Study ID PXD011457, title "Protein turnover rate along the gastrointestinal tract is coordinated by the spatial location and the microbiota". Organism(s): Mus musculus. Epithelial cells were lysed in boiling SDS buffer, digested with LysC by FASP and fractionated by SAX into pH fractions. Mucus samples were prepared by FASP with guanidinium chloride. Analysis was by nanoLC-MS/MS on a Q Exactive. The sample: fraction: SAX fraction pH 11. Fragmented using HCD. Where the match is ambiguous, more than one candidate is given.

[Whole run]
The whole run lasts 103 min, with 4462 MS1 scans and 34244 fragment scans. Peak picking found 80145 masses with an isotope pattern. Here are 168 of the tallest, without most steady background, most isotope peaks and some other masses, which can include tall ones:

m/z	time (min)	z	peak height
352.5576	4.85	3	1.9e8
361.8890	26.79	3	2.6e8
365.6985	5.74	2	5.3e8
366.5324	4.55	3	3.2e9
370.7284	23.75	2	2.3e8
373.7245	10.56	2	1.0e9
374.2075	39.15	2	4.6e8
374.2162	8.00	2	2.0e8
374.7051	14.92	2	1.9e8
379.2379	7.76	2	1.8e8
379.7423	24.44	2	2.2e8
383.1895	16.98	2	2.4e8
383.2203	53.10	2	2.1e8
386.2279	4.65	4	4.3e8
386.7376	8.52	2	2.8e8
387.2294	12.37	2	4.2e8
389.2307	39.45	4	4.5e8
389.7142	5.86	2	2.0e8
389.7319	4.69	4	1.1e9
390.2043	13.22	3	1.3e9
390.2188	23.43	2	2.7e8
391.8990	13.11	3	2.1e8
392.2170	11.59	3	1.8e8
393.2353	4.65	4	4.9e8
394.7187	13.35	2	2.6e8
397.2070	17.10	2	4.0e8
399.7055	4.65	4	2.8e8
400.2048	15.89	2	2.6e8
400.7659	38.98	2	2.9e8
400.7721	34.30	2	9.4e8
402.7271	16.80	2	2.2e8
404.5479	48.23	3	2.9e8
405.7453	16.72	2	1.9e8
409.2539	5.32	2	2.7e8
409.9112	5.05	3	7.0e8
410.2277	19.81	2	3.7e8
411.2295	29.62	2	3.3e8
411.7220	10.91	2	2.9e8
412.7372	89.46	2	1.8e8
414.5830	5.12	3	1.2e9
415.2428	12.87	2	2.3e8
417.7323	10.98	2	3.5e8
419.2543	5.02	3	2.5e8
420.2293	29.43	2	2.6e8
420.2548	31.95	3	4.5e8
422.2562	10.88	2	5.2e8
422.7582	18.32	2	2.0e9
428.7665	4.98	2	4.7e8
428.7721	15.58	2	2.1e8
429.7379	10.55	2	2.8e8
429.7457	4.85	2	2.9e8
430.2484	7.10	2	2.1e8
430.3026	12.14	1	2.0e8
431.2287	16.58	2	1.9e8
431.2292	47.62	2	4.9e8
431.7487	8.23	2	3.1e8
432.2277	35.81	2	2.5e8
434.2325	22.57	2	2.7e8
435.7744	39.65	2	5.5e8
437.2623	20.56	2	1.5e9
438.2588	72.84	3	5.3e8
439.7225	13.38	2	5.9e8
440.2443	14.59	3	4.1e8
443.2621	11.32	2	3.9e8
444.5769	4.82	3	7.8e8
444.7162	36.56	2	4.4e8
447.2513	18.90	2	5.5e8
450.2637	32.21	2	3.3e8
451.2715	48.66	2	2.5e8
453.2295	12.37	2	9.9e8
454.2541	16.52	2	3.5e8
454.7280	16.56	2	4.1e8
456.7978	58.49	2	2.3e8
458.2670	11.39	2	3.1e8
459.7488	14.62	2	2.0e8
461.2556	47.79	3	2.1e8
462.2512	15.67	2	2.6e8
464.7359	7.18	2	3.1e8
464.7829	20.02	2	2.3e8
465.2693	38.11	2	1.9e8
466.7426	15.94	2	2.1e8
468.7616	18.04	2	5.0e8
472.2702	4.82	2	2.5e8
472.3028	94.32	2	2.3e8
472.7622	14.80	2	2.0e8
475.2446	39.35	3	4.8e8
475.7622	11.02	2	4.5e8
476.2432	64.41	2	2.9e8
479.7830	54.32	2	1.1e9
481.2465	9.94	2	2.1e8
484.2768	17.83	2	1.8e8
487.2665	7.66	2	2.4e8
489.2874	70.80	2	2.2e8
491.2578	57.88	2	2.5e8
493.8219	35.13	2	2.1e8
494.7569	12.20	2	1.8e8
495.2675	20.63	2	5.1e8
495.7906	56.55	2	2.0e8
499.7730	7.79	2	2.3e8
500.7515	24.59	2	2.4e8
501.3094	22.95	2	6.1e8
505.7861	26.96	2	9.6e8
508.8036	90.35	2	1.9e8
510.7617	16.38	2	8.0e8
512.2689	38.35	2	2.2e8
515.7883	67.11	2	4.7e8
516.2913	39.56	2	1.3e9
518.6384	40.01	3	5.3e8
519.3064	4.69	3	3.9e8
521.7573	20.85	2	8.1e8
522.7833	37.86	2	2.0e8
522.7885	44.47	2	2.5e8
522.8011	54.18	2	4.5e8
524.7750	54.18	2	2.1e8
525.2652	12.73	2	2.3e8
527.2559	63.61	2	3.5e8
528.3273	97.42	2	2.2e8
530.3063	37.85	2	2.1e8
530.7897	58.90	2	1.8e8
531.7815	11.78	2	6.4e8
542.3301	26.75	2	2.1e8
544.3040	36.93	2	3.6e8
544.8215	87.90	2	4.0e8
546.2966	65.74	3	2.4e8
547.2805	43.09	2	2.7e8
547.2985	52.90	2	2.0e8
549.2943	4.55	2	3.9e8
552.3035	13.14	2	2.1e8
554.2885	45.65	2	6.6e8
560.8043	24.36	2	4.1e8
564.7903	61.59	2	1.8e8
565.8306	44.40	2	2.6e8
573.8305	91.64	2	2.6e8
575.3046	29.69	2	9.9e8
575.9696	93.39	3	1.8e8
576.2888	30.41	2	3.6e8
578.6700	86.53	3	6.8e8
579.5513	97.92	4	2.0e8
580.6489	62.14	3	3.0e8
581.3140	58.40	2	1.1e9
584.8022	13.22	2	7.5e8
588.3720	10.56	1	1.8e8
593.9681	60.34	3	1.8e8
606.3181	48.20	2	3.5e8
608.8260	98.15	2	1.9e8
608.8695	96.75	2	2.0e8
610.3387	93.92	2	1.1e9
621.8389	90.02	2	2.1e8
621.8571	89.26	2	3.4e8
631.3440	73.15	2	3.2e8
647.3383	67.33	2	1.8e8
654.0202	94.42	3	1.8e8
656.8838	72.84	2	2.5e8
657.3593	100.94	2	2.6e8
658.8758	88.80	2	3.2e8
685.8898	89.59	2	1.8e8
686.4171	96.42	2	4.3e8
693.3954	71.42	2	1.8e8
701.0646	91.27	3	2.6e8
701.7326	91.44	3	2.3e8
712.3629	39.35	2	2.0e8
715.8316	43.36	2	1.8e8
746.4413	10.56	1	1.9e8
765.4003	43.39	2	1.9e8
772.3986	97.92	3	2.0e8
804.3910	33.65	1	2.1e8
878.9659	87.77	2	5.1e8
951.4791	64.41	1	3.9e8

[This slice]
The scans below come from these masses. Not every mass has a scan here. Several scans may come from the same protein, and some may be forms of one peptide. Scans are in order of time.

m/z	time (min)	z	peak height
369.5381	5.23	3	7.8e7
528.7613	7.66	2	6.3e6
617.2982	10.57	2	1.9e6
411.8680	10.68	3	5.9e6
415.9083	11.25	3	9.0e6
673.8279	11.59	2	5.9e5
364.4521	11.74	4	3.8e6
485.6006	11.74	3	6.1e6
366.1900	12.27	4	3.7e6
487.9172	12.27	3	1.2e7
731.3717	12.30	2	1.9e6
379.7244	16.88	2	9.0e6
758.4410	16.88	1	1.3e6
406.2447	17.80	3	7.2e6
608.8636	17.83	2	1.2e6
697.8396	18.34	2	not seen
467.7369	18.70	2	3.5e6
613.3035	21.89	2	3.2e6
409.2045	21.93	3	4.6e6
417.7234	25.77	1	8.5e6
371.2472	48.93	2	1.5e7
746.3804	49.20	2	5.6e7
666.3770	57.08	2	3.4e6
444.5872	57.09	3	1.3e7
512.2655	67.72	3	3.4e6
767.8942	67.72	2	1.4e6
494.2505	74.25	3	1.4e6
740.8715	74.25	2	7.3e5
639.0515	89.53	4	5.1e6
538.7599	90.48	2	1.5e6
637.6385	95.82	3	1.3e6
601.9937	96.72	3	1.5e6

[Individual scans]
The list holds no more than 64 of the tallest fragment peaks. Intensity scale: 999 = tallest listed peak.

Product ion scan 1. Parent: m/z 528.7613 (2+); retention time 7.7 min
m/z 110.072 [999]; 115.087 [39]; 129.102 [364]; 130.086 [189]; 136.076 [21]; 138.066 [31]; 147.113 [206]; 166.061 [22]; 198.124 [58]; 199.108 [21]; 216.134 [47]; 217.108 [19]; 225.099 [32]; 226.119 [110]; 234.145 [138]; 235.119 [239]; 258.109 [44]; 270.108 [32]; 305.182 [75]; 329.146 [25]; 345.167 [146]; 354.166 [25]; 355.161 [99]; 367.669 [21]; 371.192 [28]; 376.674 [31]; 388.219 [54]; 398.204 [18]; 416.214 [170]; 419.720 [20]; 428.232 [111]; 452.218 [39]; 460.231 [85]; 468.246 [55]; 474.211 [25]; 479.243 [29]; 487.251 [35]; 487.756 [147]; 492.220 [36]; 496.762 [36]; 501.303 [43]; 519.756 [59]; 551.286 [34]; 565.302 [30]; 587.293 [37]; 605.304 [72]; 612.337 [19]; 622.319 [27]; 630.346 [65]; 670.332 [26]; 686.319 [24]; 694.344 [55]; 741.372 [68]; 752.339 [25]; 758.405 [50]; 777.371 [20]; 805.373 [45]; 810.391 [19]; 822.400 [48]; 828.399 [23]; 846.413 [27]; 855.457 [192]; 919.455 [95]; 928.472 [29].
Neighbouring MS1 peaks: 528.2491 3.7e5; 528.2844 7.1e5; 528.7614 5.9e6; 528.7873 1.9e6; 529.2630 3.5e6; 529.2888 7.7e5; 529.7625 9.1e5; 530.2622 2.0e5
Assigned peaks: {"147.113": "y1", "234.145": "y2", "305.182": "y3", "452.218": "y4", "565.302": "y5", "694.344": "y6", "822.400": "y7", "919.455": "y8", "460.231": "y8++", "235.119": "b2", "492.220": "b4", "605.304": "b5", "752.339": "b6", "376.674": "b6++", "129.102": "y1-H2O", "130.086": "y1-NH3", "216.134": "y2-H2O", "388.219": "y4-CH4SO", "501.303": "y5-CH4SO", "630.346": "y6-CH4SO", "758.405": "y7-CH4SO", "855.457": "y8-CH4SO", "428.232": "y8-CH4SO++", "217.108": "b2-H2O", "345.167": "b3-H2O", "474.211": "b4-H2O", "587.293": "b5-H2O", "367.669": "b6-H2O++", "805.373": "b7-H2O", "846.413": "b8-CH4SO", "496.762": "parent-CH4SO++", "519.756": "parent-H2O++", "198.124": "internal PQ-CO", "226.119": "internal PQ", "258.109": "internal QE", "355.161": "internal PQE", "371.192": "internal QEL", "468.246": "internal PQEL", "686.319": "internal PQELM[+15.9949]A", "110.072": "imm H"}
Putative peptide: HPQELM[+15.9949]ASK (confidence 99%)
Source protein: Pyrethroid hydrolase Ces2e (Ces2e, Q8BK48)

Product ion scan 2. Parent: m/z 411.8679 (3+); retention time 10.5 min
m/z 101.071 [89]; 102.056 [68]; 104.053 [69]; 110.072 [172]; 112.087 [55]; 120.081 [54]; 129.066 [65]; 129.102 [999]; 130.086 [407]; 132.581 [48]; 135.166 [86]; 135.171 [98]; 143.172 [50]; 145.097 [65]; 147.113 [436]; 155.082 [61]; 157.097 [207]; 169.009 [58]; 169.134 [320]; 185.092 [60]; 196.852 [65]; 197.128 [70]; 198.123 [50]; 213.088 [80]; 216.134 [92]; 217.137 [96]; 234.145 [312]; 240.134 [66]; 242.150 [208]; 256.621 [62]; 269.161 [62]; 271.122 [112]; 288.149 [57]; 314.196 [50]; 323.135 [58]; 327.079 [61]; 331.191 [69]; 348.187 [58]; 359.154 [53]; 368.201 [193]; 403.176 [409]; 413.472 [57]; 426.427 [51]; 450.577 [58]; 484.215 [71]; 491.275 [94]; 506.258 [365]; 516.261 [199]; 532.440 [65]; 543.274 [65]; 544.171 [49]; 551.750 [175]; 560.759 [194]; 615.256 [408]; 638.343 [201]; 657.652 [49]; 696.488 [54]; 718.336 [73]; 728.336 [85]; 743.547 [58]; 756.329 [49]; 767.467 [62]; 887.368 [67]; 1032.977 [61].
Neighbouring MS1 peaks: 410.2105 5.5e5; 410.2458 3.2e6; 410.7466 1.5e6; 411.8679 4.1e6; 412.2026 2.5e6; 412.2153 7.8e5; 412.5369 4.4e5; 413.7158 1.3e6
Assigned peaks: {"147.113": "y1", "234.145": "y2", "348.187": "y3", "506.258": "y5", "718.336": "y7", "560.759": "y10++", "516.261": "b4", "728.336": "b6", "129.102": "y1-H2O", "130.086": "y1-NH3", "216.134": "y2-H2O", "551.750": "y10-H2O++", "217.137": "a2", "403.176": "internal MRD", "484.215": "internal RDPD", "104.053": "imm M", "112.087": "imm R-NH3"}
Putative peptide: IMRDPDTGNSK (confidence 99%)
Source protein: Splicing factor 3B subunit 4 (Sf3b4, Q8QZY9)

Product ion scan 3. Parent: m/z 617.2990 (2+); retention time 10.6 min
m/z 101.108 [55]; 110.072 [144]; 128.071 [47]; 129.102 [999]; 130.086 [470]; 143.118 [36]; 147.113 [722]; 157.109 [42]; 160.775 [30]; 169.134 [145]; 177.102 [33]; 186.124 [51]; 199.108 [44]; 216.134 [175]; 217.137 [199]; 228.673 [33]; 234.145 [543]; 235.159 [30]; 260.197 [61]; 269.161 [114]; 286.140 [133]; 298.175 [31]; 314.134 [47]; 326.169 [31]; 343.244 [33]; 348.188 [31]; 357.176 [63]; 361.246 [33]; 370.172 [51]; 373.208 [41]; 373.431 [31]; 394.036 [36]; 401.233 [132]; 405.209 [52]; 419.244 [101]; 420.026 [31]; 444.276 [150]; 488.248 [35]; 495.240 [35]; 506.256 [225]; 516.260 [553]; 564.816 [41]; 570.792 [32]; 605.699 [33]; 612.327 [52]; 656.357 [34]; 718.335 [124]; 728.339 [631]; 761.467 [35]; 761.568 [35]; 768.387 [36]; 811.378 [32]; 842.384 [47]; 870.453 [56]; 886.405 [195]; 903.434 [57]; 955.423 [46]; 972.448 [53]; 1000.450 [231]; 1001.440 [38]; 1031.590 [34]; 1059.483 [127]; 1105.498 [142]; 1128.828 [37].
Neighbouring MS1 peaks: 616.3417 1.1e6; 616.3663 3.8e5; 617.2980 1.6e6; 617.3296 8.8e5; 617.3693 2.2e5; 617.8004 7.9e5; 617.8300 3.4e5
Same neutral mass as scan 2, in a different charge state and at about the same time. Shared peaks include that scan's b4, b6, y1, y2, y3, y5 and y7.
Assigned peaks: {"147.113": "y1", "234.145": "y2", "348.188": "y3", "405.209": "y4", "506.256": "y5", "718.335": "y7", "495.240": "y9++", "401.233": "b3", "516.260": "b4", "728.339": "b6", "886.405": "b8", "1000.450": "b9", "129.102": "y1-H2O", "130.086": "y1-NH3", "216.134": "y2-H2O", "488.248": "y5-H2O", "811.378": "b7-H2O", "217.137": "a2", "314.134": "internal PDT", "101.108": "imm K"}
Putative peptide: IMRDPDTGNSK (confidence 99%)
Source protein: Splicing factor 3B subunit 4 (Sf3b4, Q8QZY9)

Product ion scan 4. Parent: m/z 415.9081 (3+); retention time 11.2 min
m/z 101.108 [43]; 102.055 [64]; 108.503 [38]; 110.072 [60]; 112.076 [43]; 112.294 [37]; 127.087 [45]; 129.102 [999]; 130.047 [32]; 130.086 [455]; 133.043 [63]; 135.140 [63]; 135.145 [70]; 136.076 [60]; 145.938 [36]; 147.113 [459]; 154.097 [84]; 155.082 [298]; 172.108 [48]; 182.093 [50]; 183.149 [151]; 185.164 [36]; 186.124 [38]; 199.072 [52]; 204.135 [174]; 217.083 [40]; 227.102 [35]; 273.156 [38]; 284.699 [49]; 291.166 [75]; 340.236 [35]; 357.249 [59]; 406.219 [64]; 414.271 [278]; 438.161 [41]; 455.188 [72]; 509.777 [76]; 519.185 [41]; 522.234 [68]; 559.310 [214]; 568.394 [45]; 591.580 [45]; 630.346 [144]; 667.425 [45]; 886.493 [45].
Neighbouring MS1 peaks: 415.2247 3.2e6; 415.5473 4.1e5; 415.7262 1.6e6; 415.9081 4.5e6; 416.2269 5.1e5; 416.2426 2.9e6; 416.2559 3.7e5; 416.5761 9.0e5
Assigned peaks: {"147.113": "y1", "204.135": "y2", "291.166": "y3", "522.234": "y5", "509.777": "y9++", "559.310": "y10++", "129.102": "y1-H2O", "130.086": "y1-NH3", "186.124": "y2-H2O", "273.156": "y3-H2O", "101.108": "a1", "133.043": "imm C(cam)"}
Putative peptide: KVIRNIAC[+57.0215]SGK (confidence 99%)
Source protein: Glycogen phosphorylase, brain form (Pygb, Q8CI94)

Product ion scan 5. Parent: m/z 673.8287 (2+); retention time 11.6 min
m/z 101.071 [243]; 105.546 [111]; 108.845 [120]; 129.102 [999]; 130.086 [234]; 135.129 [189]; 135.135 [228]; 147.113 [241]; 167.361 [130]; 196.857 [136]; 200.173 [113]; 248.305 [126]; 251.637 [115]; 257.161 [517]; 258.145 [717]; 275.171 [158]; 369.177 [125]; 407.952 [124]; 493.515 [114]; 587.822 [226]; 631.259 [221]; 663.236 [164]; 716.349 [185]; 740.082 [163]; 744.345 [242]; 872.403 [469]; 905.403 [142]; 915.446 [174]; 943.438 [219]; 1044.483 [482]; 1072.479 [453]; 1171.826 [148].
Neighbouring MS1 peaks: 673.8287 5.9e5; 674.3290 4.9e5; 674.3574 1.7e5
Assigned peaks: {"147.113": "y1", "275.171": "y2", "631.259": "b5", "744.345": "b6", "872.403": "b7", "943.438": "b8", "1072.479": "b9", "129.102": "y1-H2O", "130.086": "y1-NH3", "257.161": "y2-H2O", "258.145": "y2-NH3", "716.349": "a6", "915.446": "a8", "1044.483": "a9", "101.071": "imm Q"}
Putative peptide: GRC[+57.0215]EQLQAEQK (confidence 99%)
Source protein: Tax1-binding protein 1 homolog (Tax1bp1, Q3UKC1)

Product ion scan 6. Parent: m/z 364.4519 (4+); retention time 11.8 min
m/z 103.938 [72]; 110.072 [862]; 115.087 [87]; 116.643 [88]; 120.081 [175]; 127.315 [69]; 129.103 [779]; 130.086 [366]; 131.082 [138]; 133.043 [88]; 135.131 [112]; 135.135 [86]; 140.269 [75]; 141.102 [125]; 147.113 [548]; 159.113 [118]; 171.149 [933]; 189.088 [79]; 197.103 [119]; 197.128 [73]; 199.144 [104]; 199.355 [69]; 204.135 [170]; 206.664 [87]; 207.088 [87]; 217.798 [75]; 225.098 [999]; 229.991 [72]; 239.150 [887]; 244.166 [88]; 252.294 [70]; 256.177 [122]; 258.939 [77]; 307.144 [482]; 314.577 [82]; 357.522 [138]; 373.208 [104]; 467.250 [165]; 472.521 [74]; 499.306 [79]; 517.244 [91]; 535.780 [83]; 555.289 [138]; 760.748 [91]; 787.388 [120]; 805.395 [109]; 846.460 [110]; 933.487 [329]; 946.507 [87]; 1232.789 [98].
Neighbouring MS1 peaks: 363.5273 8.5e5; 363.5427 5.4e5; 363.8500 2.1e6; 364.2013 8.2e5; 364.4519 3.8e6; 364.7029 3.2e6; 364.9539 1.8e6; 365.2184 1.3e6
Assigned peaks: {"147.113": "y1", "204.135": "y2", "373.208": "y6++", "846.460": "y7", "933.487": "y8", "467.250": "y8++", "535.780": "y9++", "357.522": "y9+++", "199.144": "b2", "129.103": "y1-H2O", "130.086": "y1-NH3", "171.149": "a2", "110.072": "imm H", "120.081": "imm F"}
Putative peptide: VVVSHSTHRTFGK (confidence 99%)
Source protein: Eukaryotic translation initiation factor 3 subunit M (Eif3m, Q99JX4)

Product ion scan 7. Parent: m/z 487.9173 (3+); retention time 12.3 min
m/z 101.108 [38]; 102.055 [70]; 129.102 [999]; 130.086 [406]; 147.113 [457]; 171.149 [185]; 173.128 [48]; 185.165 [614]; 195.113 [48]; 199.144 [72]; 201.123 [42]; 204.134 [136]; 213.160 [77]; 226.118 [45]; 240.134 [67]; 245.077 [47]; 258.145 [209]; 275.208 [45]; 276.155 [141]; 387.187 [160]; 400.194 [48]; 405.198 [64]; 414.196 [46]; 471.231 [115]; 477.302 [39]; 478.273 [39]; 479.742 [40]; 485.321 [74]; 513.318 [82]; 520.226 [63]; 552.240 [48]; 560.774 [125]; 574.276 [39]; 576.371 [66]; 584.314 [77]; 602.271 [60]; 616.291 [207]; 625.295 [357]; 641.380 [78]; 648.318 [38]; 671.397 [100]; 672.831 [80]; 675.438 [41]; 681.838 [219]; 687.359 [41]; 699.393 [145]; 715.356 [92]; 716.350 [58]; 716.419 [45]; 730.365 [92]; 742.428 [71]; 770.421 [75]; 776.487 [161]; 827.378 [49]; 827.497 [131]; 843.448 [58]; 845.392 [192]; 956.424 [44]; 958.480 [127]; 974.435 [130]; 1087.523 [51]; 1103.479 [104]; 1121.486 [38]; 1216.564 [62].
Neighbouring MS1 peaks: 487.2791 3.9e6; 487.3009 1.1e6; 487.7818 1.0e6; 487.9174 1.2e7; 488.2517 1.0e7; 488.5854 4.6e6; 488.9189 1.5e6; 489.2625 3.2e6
Assigned peaks: {"147.113": "y1", "276.155": "y2", "405.198": "y3", "520.226": "y4", "648.318": "y5", "560.774": "y9++", "625.295": "y10++", "681.838": "y11++", "213.160": "b2", "129.102": "y1-H2O", "130.086": "y1-NH3", "258.145": "y2-H2O", "387.187": "y3-H2O", "616.291": "y10-H2O++", "672.831": "y11-H2O++", "185.165": "a2", "245.077": "internal DE", "400.194": "internal ENR", "471.231": "internal ENRA", "101.108": "imm K", "102.055": "imm E"}
Putative peptide: VIENRAMKDEEK (confidence 99%)
Source protein: Tropomyosin beta chain (Tpm2, P58774) (or a close relative)

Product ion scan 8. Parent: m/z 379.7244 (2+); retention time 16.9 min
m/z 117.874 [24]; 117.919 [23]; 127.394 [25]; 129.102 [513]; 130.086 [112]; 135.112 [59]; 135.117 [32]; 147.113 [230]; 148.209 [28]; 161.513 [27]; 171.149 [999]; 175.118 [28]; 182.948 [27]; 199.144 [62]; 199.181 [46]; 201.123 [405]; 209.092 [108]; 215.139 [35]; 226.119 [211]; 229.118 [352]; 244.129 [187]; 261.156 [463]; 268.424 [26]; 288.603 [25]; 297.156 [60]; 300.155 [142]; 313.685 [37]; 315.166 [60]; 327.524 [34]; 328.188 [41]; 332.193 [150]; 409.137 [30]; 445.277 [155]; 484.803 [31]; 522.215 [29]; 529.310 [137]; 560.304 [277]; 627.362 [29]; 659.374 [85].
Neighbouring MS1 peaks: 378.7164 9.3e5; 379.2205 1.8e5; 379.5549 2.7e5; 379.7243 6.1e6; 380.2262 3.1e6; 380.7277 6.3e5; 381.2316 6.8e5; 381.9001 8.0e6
Assigned peaks: {"147.113": "y1", "261.156": "y2", "332.193": "y3", "445.277": "y4", "560.304": "y5", "659.374": "y6", "199.144": "b2", "129.102": "y1-H2O", "130.086": "y1-NH3", "244.129": "y2-NH3", "315.166": "y3-NH3", "171.149": "a2", "201.123": "internal DL-CO", "229.118": "internal DL", "300.155": "internal DLA", "328.188": "internal VDL"}
Putative peptide: VVDLANK (confidence 99%)
Source protein: Epithelial splicing regulatory protein 1 (Esrp1, Q3US41)

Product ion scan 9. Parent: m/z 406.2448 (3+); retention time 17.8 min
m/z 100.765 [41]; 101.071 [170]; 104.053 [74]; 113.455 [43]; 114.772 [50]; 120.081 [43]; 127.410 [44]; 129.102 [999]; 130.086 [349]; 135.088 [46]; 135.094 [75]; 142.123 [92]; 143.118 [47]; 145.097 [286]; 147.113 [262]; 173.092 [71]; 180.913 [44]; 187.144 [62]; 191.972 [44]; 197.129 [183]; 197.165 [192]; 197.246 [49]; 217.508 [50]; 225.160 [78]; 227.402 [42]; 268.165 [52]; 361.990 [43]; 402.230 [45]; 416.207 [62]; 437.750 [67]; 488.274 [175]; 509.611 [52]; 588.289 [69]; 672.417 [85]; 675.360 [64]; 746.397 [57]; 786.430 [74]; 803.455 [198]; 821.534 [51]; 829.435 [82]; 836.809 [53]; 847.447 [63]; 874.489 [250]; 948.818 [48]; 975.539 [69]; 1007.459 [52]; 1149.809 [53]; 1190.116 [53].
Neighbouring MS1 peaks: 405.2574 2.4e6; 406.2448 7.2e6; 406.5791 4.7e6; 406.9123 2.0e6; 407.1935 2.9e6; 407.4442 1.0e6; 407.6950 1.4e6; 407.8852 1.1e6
Assigned peaks: {"147.113": "y1", "672.417": "y5", "803.455": "y6", "402.230": "y6++", "874.489": "y7", "437.750": "y7++", "975.539": "y8", "488.274": "y8++", "129.102": "y1-H2O", "130.086": "y1-NH3", "786.430": "y6-NH3", "225.160": "b2-NH3", "416.207": "internal MQR", "101.071": "imm Q", "104.053": "imm M"}
Putative peptide: KLTAMQRQLK (confidence 99%)
Source protein: Calcium uptake protein 1, mitochondrial (Micu1, Q8VCX5)

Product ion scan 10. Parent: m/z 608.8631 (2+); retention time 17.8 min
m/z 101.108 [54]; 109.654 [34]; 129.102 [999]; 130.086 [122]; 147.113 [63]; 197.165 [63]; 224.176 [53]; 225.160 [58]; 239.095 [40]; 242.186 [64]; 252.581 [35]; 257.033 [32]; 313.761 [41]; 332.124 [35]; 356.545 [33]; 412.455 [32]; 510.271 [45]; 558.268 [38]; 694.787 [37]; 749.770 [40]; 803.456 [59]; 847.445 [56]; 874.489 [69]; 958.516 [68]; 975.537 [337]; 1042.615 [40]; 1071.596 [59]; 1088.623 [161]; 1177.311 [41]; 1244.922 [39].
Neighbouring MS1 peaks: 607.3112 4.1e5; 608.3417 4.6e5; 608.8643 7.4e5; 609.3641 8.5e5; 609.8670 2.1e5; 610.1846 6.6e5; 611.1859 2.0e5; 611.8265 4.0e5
Same neutral mass as scan 9, at another charge and at about the same time. Recurring here: that scan's y1, y6, y7 and y8.
Assigned peaks: {"147.113": "y1", "803.456": "y6", "874.489": "y7", "975.537": "y8", "1088.623": "y9", "242.186": "b2", "129.102": "y1-H2O", "130.086": "y1-NH3", "958.516": "y8-NH3", "1071.596": "y9-NH3", "224.176": "b2-H2O", "225.160": "b2-NH3", "101.108": "a1"}
Putative peptide: KLTAMQRQLK (confidence 99%)
Source protein: Calcium uptake protein 1, mitochondrial (Micu1, Q8VCX5)

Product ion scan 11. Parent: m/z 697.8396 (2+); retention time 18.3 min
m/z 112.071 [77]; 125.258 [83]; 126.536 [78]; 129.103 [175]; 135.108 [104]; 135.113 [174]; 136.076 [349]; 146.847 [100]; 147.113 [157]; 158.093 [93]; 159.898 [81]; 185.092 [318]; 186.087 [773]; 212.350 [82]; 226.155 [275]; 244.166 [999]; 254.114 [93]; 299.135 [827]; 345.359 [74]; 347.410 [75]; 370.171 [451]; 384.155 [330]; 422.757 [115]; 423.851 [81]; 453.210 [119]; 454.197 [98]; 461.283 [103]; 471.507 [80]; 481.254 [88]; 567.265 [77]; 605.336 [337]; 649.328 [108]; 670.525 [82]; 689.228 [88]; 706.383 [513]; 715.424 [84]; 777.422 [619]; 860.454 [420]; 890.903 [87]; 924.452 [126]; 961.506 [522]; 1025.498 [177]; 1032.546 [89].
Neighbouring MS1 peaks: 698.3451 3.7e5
Assigned peaks: {"147.113": "y1", "461.283": "y4", "605.336": "y6", "706.383": "y7", "777.422": "y8", "924.452": "y9", "1025.498": "y10", "185.092": "b2", "299.135": "b3", "370.171": "b4", "129.103": "y1-H2O", "860.454": "y9-CH4SO", "961.506": "y10-CH4SO", "1032.546": "y11-CH4SO", "453.210": "b5-H2O", "454.197": "b5-NH3"}
Putative peptide: [+42.0106]-AANATM[+15.9949]ATSGSARK (confidence 99%)
Source protein: Eukaryotic initiation factor 4A-III (Eif4a3, Q91VC3)

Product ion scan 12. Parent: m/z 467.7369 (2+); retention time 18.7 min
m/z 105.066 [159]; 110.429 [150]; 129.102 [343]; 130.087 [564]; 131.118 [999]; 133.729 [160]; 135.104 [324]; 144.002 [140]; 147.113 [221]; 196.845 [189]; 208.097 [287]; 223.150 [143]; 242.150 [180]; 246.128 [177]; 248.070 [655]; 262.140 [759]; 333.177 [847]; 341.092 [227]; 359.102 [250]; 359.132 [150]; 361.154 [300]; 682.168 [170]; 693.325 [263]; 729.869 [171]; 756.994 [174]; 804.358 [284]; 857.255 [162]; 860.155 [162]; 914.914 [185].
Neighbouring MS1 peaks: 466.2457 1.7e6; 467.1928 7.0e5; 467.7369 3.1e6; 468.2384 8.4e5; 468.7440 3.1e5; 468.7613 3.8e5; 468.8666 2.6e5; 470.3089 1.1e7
Assigned peaks: {"147.113": "y1", "262.140": "y2", "333.177": "y3", "693.325": "y6", "242.150": "b2", "129.102": "y1-H2O", "130.087": "y1-NH3", "804.358": "y7-NH3", "361.154": "internal SC[+57.0215]L"}
Putative peptide: LQSC[+57.0215]LADK (confidence 98%)
Source protein: Tax1-binding protein 1 homolog (Tax1bp1, Q3UKC1)

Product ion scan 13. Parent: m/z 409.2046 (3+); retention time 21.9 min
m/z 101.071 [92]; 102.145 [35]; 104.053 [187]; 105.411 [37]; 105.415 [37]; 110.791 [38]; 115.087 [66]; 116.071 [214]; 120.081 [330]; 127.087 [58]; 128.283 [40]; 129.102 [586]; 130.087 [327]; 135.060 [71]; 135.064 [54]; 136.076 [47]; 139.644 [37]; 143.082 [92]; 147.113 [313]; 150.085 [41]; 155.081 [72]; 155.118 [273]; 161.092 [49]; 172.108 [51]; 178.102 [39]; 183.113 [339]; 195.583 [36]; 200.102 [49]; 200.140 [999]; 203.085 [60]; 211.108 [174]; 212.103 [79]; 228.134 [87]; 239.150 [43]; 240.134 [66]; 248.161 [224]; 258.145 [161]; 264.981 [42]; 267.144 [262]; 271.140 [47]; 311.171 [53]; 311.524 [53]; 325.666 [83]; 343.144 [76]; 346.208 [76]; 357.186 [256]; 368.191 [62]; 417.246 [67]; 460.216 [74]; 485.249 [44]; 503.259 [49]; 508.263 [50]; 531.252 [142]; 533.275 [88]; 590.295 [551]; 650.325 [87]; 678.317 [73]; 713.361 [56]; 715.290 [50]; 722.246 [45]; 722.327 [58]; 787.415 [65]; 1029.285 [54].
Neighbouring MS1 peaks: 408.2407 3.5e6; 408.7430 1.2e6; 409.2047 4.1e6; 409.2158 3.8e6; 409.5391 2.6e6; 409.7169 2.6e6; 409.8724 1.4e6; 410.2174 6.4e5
Assigned peaks: {"147.113": "y1", "346.208": "y3", "417.246": "y4", "460.216": "b4", "531.252": "b5", "678.317": "b6", "129.102": "y1-H2O", "130.087": "y1-NH3", "258.145": "y2-NH3", "161.092": "a2", "503.259": "a5", "650.325": "a6", "271.140": "internal AAQ", "101.071": "imm Q", "104.053": "imm M", "120.081": "imm F"}
Putative peptide: STDRAFMAAQK (confidence 99%)
Source protein: Epithelial splicing regulatory protein 1 (Esrp1, Q3US41)

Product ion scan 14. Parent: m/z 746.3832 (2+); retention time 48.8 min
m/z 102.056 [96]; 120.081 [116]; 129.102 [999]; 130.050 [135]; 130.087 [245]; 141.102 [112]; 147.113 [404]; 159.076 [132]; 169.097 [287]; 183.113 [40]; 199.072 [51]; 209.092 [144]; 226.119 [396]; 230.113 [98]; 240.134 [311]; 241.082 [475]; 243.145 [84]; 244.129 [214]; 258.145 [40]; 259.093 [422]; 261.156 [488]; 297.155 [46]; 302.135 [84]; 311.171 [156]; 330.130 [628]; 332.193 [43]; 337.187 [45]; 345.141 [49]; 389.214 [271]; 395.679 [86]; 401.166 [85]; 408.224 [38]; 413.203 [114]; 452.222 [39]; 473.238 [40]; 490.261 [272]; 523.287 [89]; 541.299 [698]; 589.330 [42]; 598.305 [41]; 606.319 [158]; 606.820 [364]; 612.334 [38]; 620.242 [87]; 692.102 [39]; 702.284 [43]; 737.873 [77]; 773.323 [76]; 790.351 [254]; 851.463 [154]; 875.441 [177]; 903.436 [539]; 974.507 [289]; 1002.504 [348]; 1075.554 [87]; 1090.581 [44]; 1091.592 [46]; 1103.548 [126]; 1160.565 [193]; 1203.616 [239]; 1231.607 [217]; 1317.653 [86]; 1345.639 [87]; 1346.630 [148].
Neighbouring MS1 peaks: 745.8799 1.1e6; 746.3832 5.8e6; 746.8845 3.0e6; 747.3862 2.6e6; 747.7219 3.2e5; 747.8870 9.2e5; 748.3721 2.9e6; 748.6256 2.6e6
Assigned peaks: {"147.113": "y1", "261.156": "y2", "332.193": "y3", "389.214": "y4", "490.261": "y5", "589.330": "y6", "130.050": "b1", "620.242": "b5", "790.351": "b7", "395.679": "b7++", "903.436": "b8", "452.222": "b8++", "1002.504": "b9", "1103.548": "b10", "1160.565": "b11", "1231.607": "b12", "1345.639": "b13", "129.102": "y1-H2O", "130.087": "y1-NH3", "243.145": "y2-H2O", "244.129": "y2-NH3", "473.238": "y5-NH3", "199.072": "b2-H2O", "702.284": "b6-NH3", "773.323": "b7-NH3", "102.056": "a1", "875.441": "a8", "974.507": "a9", "1075.554": "a10", "1203.616": "a12", "1317.653": "a13", "737.873": "parent-NH3++", "230.113": "internal TGA", "240.134": "internal VTG-H2O", "258.145": "internal VTG"}
Putative peptide: [+42.0106]-SSC[+57.0215]SRVALVTGANK (confidence 99%)
Source protein: Carbonyl reductase [NADPH] 3 (Cbr3, Q8K354)

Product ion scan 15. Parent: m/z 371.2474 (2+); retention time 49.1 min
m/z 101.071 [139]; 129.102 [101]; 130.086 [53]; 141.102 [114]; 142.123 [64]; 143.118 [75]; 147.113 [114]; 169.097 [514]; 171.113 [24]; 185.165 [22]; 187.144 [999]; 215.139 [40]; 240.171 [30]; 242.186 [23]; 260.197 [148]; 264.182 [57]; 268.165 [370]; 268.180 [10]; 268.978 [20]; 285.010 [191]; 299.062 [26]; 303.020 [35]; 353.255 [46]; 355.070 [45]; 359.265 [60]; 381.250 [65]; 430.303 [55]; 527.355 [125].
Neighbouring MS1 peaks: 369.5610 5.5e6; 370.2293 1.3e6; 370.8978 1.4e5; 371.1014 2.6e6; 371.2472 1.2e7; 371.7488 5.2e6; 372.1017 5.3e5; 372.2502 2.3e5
Assigned peaks: {"147.113": "y1", "260.197": "y2", "359.265": "y3", "430.303": "y4", "527.355": "y5", "264.182": "y5++", "215.139": "b2", "129.102": "y1-H2O", "130.086": "y1-NH3", "242.186": "y2-H2O", "187.144": "a2", "141.102": "internal PA-CO", "143.118": "internal AV-CO", "169.097": "internal PA", "171.113": "internal AV", "268.165": "internal PAV", "381.250": "internal LPAV"}
Putative peptide: TLPAVLK (confidence 98%)
Source protein: Pyrethroid hydrolase Ces2e (Ces2e, Q8BK48) (or a close relative)

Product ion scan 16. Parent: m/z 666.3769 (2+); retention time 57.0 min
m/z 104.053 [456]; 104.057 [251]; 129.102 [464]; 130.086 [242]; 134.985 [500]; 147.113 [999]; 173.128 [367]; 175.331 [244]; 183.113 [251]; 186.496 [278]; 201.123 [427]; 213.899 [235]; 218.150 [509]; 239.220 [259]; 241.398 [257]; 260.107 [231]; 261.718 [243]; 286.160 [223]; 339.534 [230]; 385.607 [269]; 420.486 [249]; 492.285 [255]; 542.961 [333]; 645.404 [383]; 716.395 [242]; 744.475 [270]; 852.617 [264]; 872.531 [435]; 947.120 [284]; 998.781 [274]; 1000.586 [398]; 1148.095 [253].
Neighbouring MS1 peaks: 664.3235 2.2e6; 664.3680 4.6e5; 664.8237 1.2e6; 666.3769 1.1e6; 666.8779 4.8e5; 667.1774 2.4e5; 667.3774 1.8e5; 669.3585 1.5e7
Assigned peaks: {"147.113": "y1", "218.150": "y2", "645.404": "y6", "744.475": "y7", "872.531": "y8", "1000.586": "y9", "201.123": "b2", "129.102": "y1-H2O", "130.086": "y1-NH3", "492.285": "y9-NH3++", "183.113": "b2-H2O", "173.128": "a2", "260.107": "internal MQ", "104.053": "imm M"}
Putative peptide: VTMQQVARTVAK (confidence 99%)
Source protein: Calcium uptake protein 1, mitochondrial (Micu1, Q8VCX5)

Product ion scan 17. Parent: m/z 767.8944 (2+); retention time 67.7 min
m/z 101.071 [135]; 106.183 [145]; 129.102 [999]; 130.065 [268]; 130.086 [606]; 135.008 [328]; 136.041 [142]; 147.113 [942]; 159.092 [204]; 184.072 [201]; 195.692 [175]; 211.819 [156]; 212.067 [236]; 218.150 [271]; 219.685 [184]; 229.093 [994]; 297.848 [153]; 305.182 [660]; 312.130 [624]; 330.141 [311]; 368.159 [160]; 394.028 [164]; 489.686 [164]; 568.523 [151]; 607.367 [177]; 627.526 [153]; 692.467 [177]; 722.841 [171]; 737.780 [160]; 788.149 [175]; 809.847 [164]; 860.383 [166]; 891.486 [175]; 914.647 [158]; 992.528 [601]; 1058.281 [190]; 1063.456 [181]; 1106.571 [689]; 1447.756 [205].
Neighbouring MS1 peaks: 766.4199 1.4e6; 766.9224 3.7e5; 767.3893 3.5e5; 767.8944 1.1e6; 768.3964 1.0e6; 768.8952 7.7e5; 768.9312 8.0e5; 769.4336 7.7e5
Assigned peaks: {"147.113": "y1", "218.150": "y2", "305.182": "y3", "891.486": "y7", "992.528": "y8", "1106.571": "y9", "229.093": "b2", "330.141": "b3", "129.102": "y1-H2O", "130.086": "y1-NH3", "212.067": "b2-NH3", "312.130": "b3-H2O", "159.092": "imm W"}
Putative peptide: NNTVNTMRLWSAK (confidence 99%)
Source protein: Glycogen phosphorylase, brain form (Pygb, Q8CI94)

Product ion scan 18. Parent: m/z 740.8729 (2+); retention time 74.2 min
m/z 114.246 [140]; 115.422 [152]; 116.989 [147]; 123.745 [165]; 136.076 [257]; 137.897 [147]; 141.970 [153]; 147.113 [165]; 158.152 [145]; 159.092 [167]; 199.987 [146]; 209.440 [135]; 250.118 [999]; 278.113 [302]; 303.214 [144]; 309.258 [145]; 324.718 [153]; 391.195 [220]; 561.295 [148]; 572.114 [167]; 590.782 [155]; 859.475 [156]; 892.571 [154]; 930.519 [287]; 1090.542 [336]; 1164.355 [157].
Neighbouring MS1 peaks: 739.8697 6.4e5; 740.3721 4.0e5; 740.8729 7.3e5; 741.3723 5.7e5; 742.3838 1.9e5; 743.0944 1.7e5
Assigned peaks: {"147.113": "y1", "303.214": "y2", "859.475": "y6", "930.519": "y7", "1090.542": "y8", "278.113": "b2", "391.195": "b3", "250.118": "a2", "136.076": "imm Y", "159.092": "imm W"}
Putative peptide: NYIC[+57.0215]AWELQRK (confidence 99%)
Source protein: WD repeat-containing protein 18 (Wdr18, Q4VBE8)

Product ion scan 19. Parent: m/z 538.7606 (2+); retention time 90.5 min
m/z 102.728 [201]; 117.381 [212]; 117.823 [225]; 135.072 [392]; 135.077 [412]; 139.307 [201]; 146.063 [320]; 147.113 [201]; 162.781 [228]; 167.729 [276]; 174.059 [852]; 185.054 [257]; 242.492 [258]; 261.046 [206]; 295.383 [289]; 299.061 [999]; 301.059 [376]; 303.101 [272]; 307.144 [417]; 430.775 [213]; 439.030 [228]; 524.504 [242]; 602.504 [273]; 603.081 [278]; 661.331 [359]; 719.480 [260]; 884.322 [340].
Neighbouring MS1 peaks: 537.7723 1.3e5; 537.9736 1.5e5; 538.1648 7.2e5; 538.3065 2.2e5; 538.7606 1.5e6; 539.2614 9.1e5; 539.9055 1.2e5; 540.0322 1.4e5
Assigned peaks: {"147.113": "y1", "307.144": "y2", "661.331": "y6", "174.059": "b1", "303.101": "b2", "146.063": "a1"}
Putative peptide: [+42.0106]-MEIPGSLC[+57.0215]K (confidence 80%); else something else (confidence 20%)
Source protein: Bifunctional 3'-phosphoadenosine 5'-phosphosulfate synthase 1 (Papss1, Q60967), if the peptide is right

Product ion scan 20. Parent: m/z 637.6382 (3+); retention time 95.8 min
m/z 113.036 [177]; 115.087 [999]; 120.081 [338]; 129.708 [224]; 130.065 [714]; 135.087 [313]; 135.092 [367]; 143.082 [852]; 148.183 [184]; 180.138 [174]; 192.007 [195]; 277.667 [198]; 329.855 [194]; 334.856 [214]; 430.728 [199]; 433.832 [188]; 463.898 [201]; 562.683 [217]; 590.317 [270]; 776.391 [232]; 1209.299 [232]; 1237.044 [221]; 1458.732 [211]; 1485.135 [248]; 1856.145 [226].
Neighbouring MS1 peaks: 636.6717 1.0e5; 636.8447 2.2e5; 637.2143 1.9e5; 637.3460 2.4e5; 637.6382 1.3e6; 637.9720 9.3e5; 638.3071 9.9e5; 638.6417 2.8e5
Assigned peaks: none made
Putative peptide: no reliable match

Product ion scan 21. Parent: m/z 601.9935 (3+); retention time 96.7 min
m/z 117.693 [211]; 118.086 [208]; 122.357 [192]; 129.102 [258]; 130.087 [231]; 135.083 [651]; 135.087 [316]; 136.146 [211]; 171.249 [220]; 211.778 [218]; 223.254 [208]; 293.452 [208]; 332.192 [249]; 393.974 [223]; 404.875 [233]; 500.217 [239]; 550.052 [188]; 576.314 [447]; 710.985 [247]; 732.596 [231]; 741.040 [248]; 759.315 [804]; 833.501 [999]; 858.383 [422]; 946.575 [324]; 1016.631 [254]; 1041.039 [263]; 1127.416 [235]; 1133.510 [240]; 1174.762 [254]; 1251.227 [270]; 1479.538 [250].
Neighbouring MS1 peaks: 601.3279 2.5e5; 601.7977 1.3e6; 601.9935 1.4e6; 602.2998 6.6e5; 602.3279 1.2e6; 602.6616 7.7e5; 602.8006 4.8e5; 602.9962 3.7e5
Assigned peaks: {"833.501": "y8", "946.575": "y9", "759.315": "b8", "858.383": "b9", "129.102": "y1-H2O", "130.087": "y1-NH3"}
Putative peptide: RDC[+57.0215]GGAAAVLGAFRAAIK (confidence 60%); else something else (confidence 40%)
Source protein: Probable aminopeptidase NPEPL1 (Npepl1, Q6NSR8), if the peptide is right

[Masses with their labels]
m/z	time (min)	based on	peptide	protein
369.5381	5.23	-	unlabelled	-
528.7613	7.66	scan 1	HPQELM[+15.9949]ASK	Ces2e
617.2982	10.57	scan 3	IMRDPDTGNSK	Sf3b4
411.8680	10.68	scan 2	IMRDPDTGNSK	Sf3b4
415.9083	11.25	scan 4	KVIRNIAC[+57.0215]SGK	Pygb
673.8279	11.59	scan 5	GRC[+57.0215]EQLQAEQK	Tax1bp1
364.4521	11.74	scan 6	VVVSHSTHRTFGK	Eif3m
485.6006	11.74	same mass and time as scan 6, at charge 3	VVVSHSTHRTFGK	Eif3m
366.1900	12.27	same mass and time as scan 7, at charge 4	VIENRAMKDEEK	Tpm2 (or a close relative)
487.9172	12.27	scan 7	VIENRAMKDEEK	Tpm2 (or a close relative)
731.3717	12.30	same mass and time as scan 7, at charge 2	VIENRAMKDEEK	Tpm2 (or a close relative)
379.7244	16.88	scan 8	VVDLANK	Esrp1
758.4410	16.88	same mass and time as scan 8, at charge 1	VVDLANK	Esrp1
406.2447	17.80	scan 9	KLTAMQRQLK	Micu1
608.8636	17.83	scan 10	KLTAMQRQLK	Micu1
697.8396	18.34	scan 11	[+42.0106]-AANATM[+15.9949]ATSGSARK	Eif4a3
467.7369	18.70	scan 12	LQSC[+57.0215]LADK	Tax1bp1
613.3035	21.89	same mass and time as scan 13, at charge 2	STDRAFMAAQK	Esrp1
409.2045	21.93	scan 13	STDRAFMAAQK	Esrp1
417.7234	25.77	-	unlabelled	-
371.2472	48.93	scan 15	TLPAVLK	Ces2e (or a close relative)
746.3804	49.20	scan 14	[+42.0106]-SSC[+57.0215]SRVALVTGANK	Cbr3
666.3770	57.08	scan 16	VTMQQVARTVAK	Micu1
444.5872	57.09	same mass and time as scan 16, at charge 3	VTMQQVARTVAK	Micu1
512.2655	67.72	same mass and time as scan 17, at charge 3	NNTVNTMRLWSAK	Pygb
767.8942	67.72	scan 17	NNTVNTMRLWSAK	Pygb
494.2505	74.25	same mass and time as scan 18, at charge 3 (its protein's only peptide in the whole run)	NYIC[+57.0215]AWELQRK	Wdr18 (rests on one peptide)
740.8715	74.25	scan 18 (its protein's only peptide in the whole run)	NYIC[+57.0215]AWELQRK	Wdr18 (rests on one peptide)
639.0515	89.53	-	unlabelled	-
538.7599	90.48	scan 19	[+42.0106]-MEIPGSLC[+57.0215]K (uncertain)	Papss1, if the peptide is right
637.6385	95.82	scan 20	unlabelled	-
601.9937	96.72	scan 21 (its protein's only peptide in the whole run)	RDC[+57.0215]GGAAAVLGAFRAAIK (uncertain)	Npepl1, if the peptide is right (rests on one peptide)

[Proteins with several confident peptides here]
- Scans 1 and 15: 2 peptides of Pyrethroid hydrolase Ces2e (Ces2e, Q8BK48). These scans cover residues 322-330 and 367-373 of its 559 residues. 1 of the peptides could also come from a close relative.
- Scans 4 and 17: 2 peptides of Glycogen phosphorylase, brain form (Pygb, Q8CI94). These scans cover residues 236-248 and 801-811 of its 843 residues.
- Scans 5 and 12: 2 peptides of Tax1-binding protein 1 homolog (Tax1bp1, Q3UKC1). These scans cover residues 194-204 and 325-332 of its 814 residues.
- Scans 8 and 13: 2 peptides of Epithelial splicing regulatory protein 1 (Esrp1, Q3US41). These scans cover residues 37-43 and 496-506 of its 680 residues.
- Scans 9, 10 and 16: 2 peptides of Calcium uptake protein 1, mitochondrial (Micu1, Q8VCX5). These scans cover residues 343-352 and 396-407 of its 477 residues.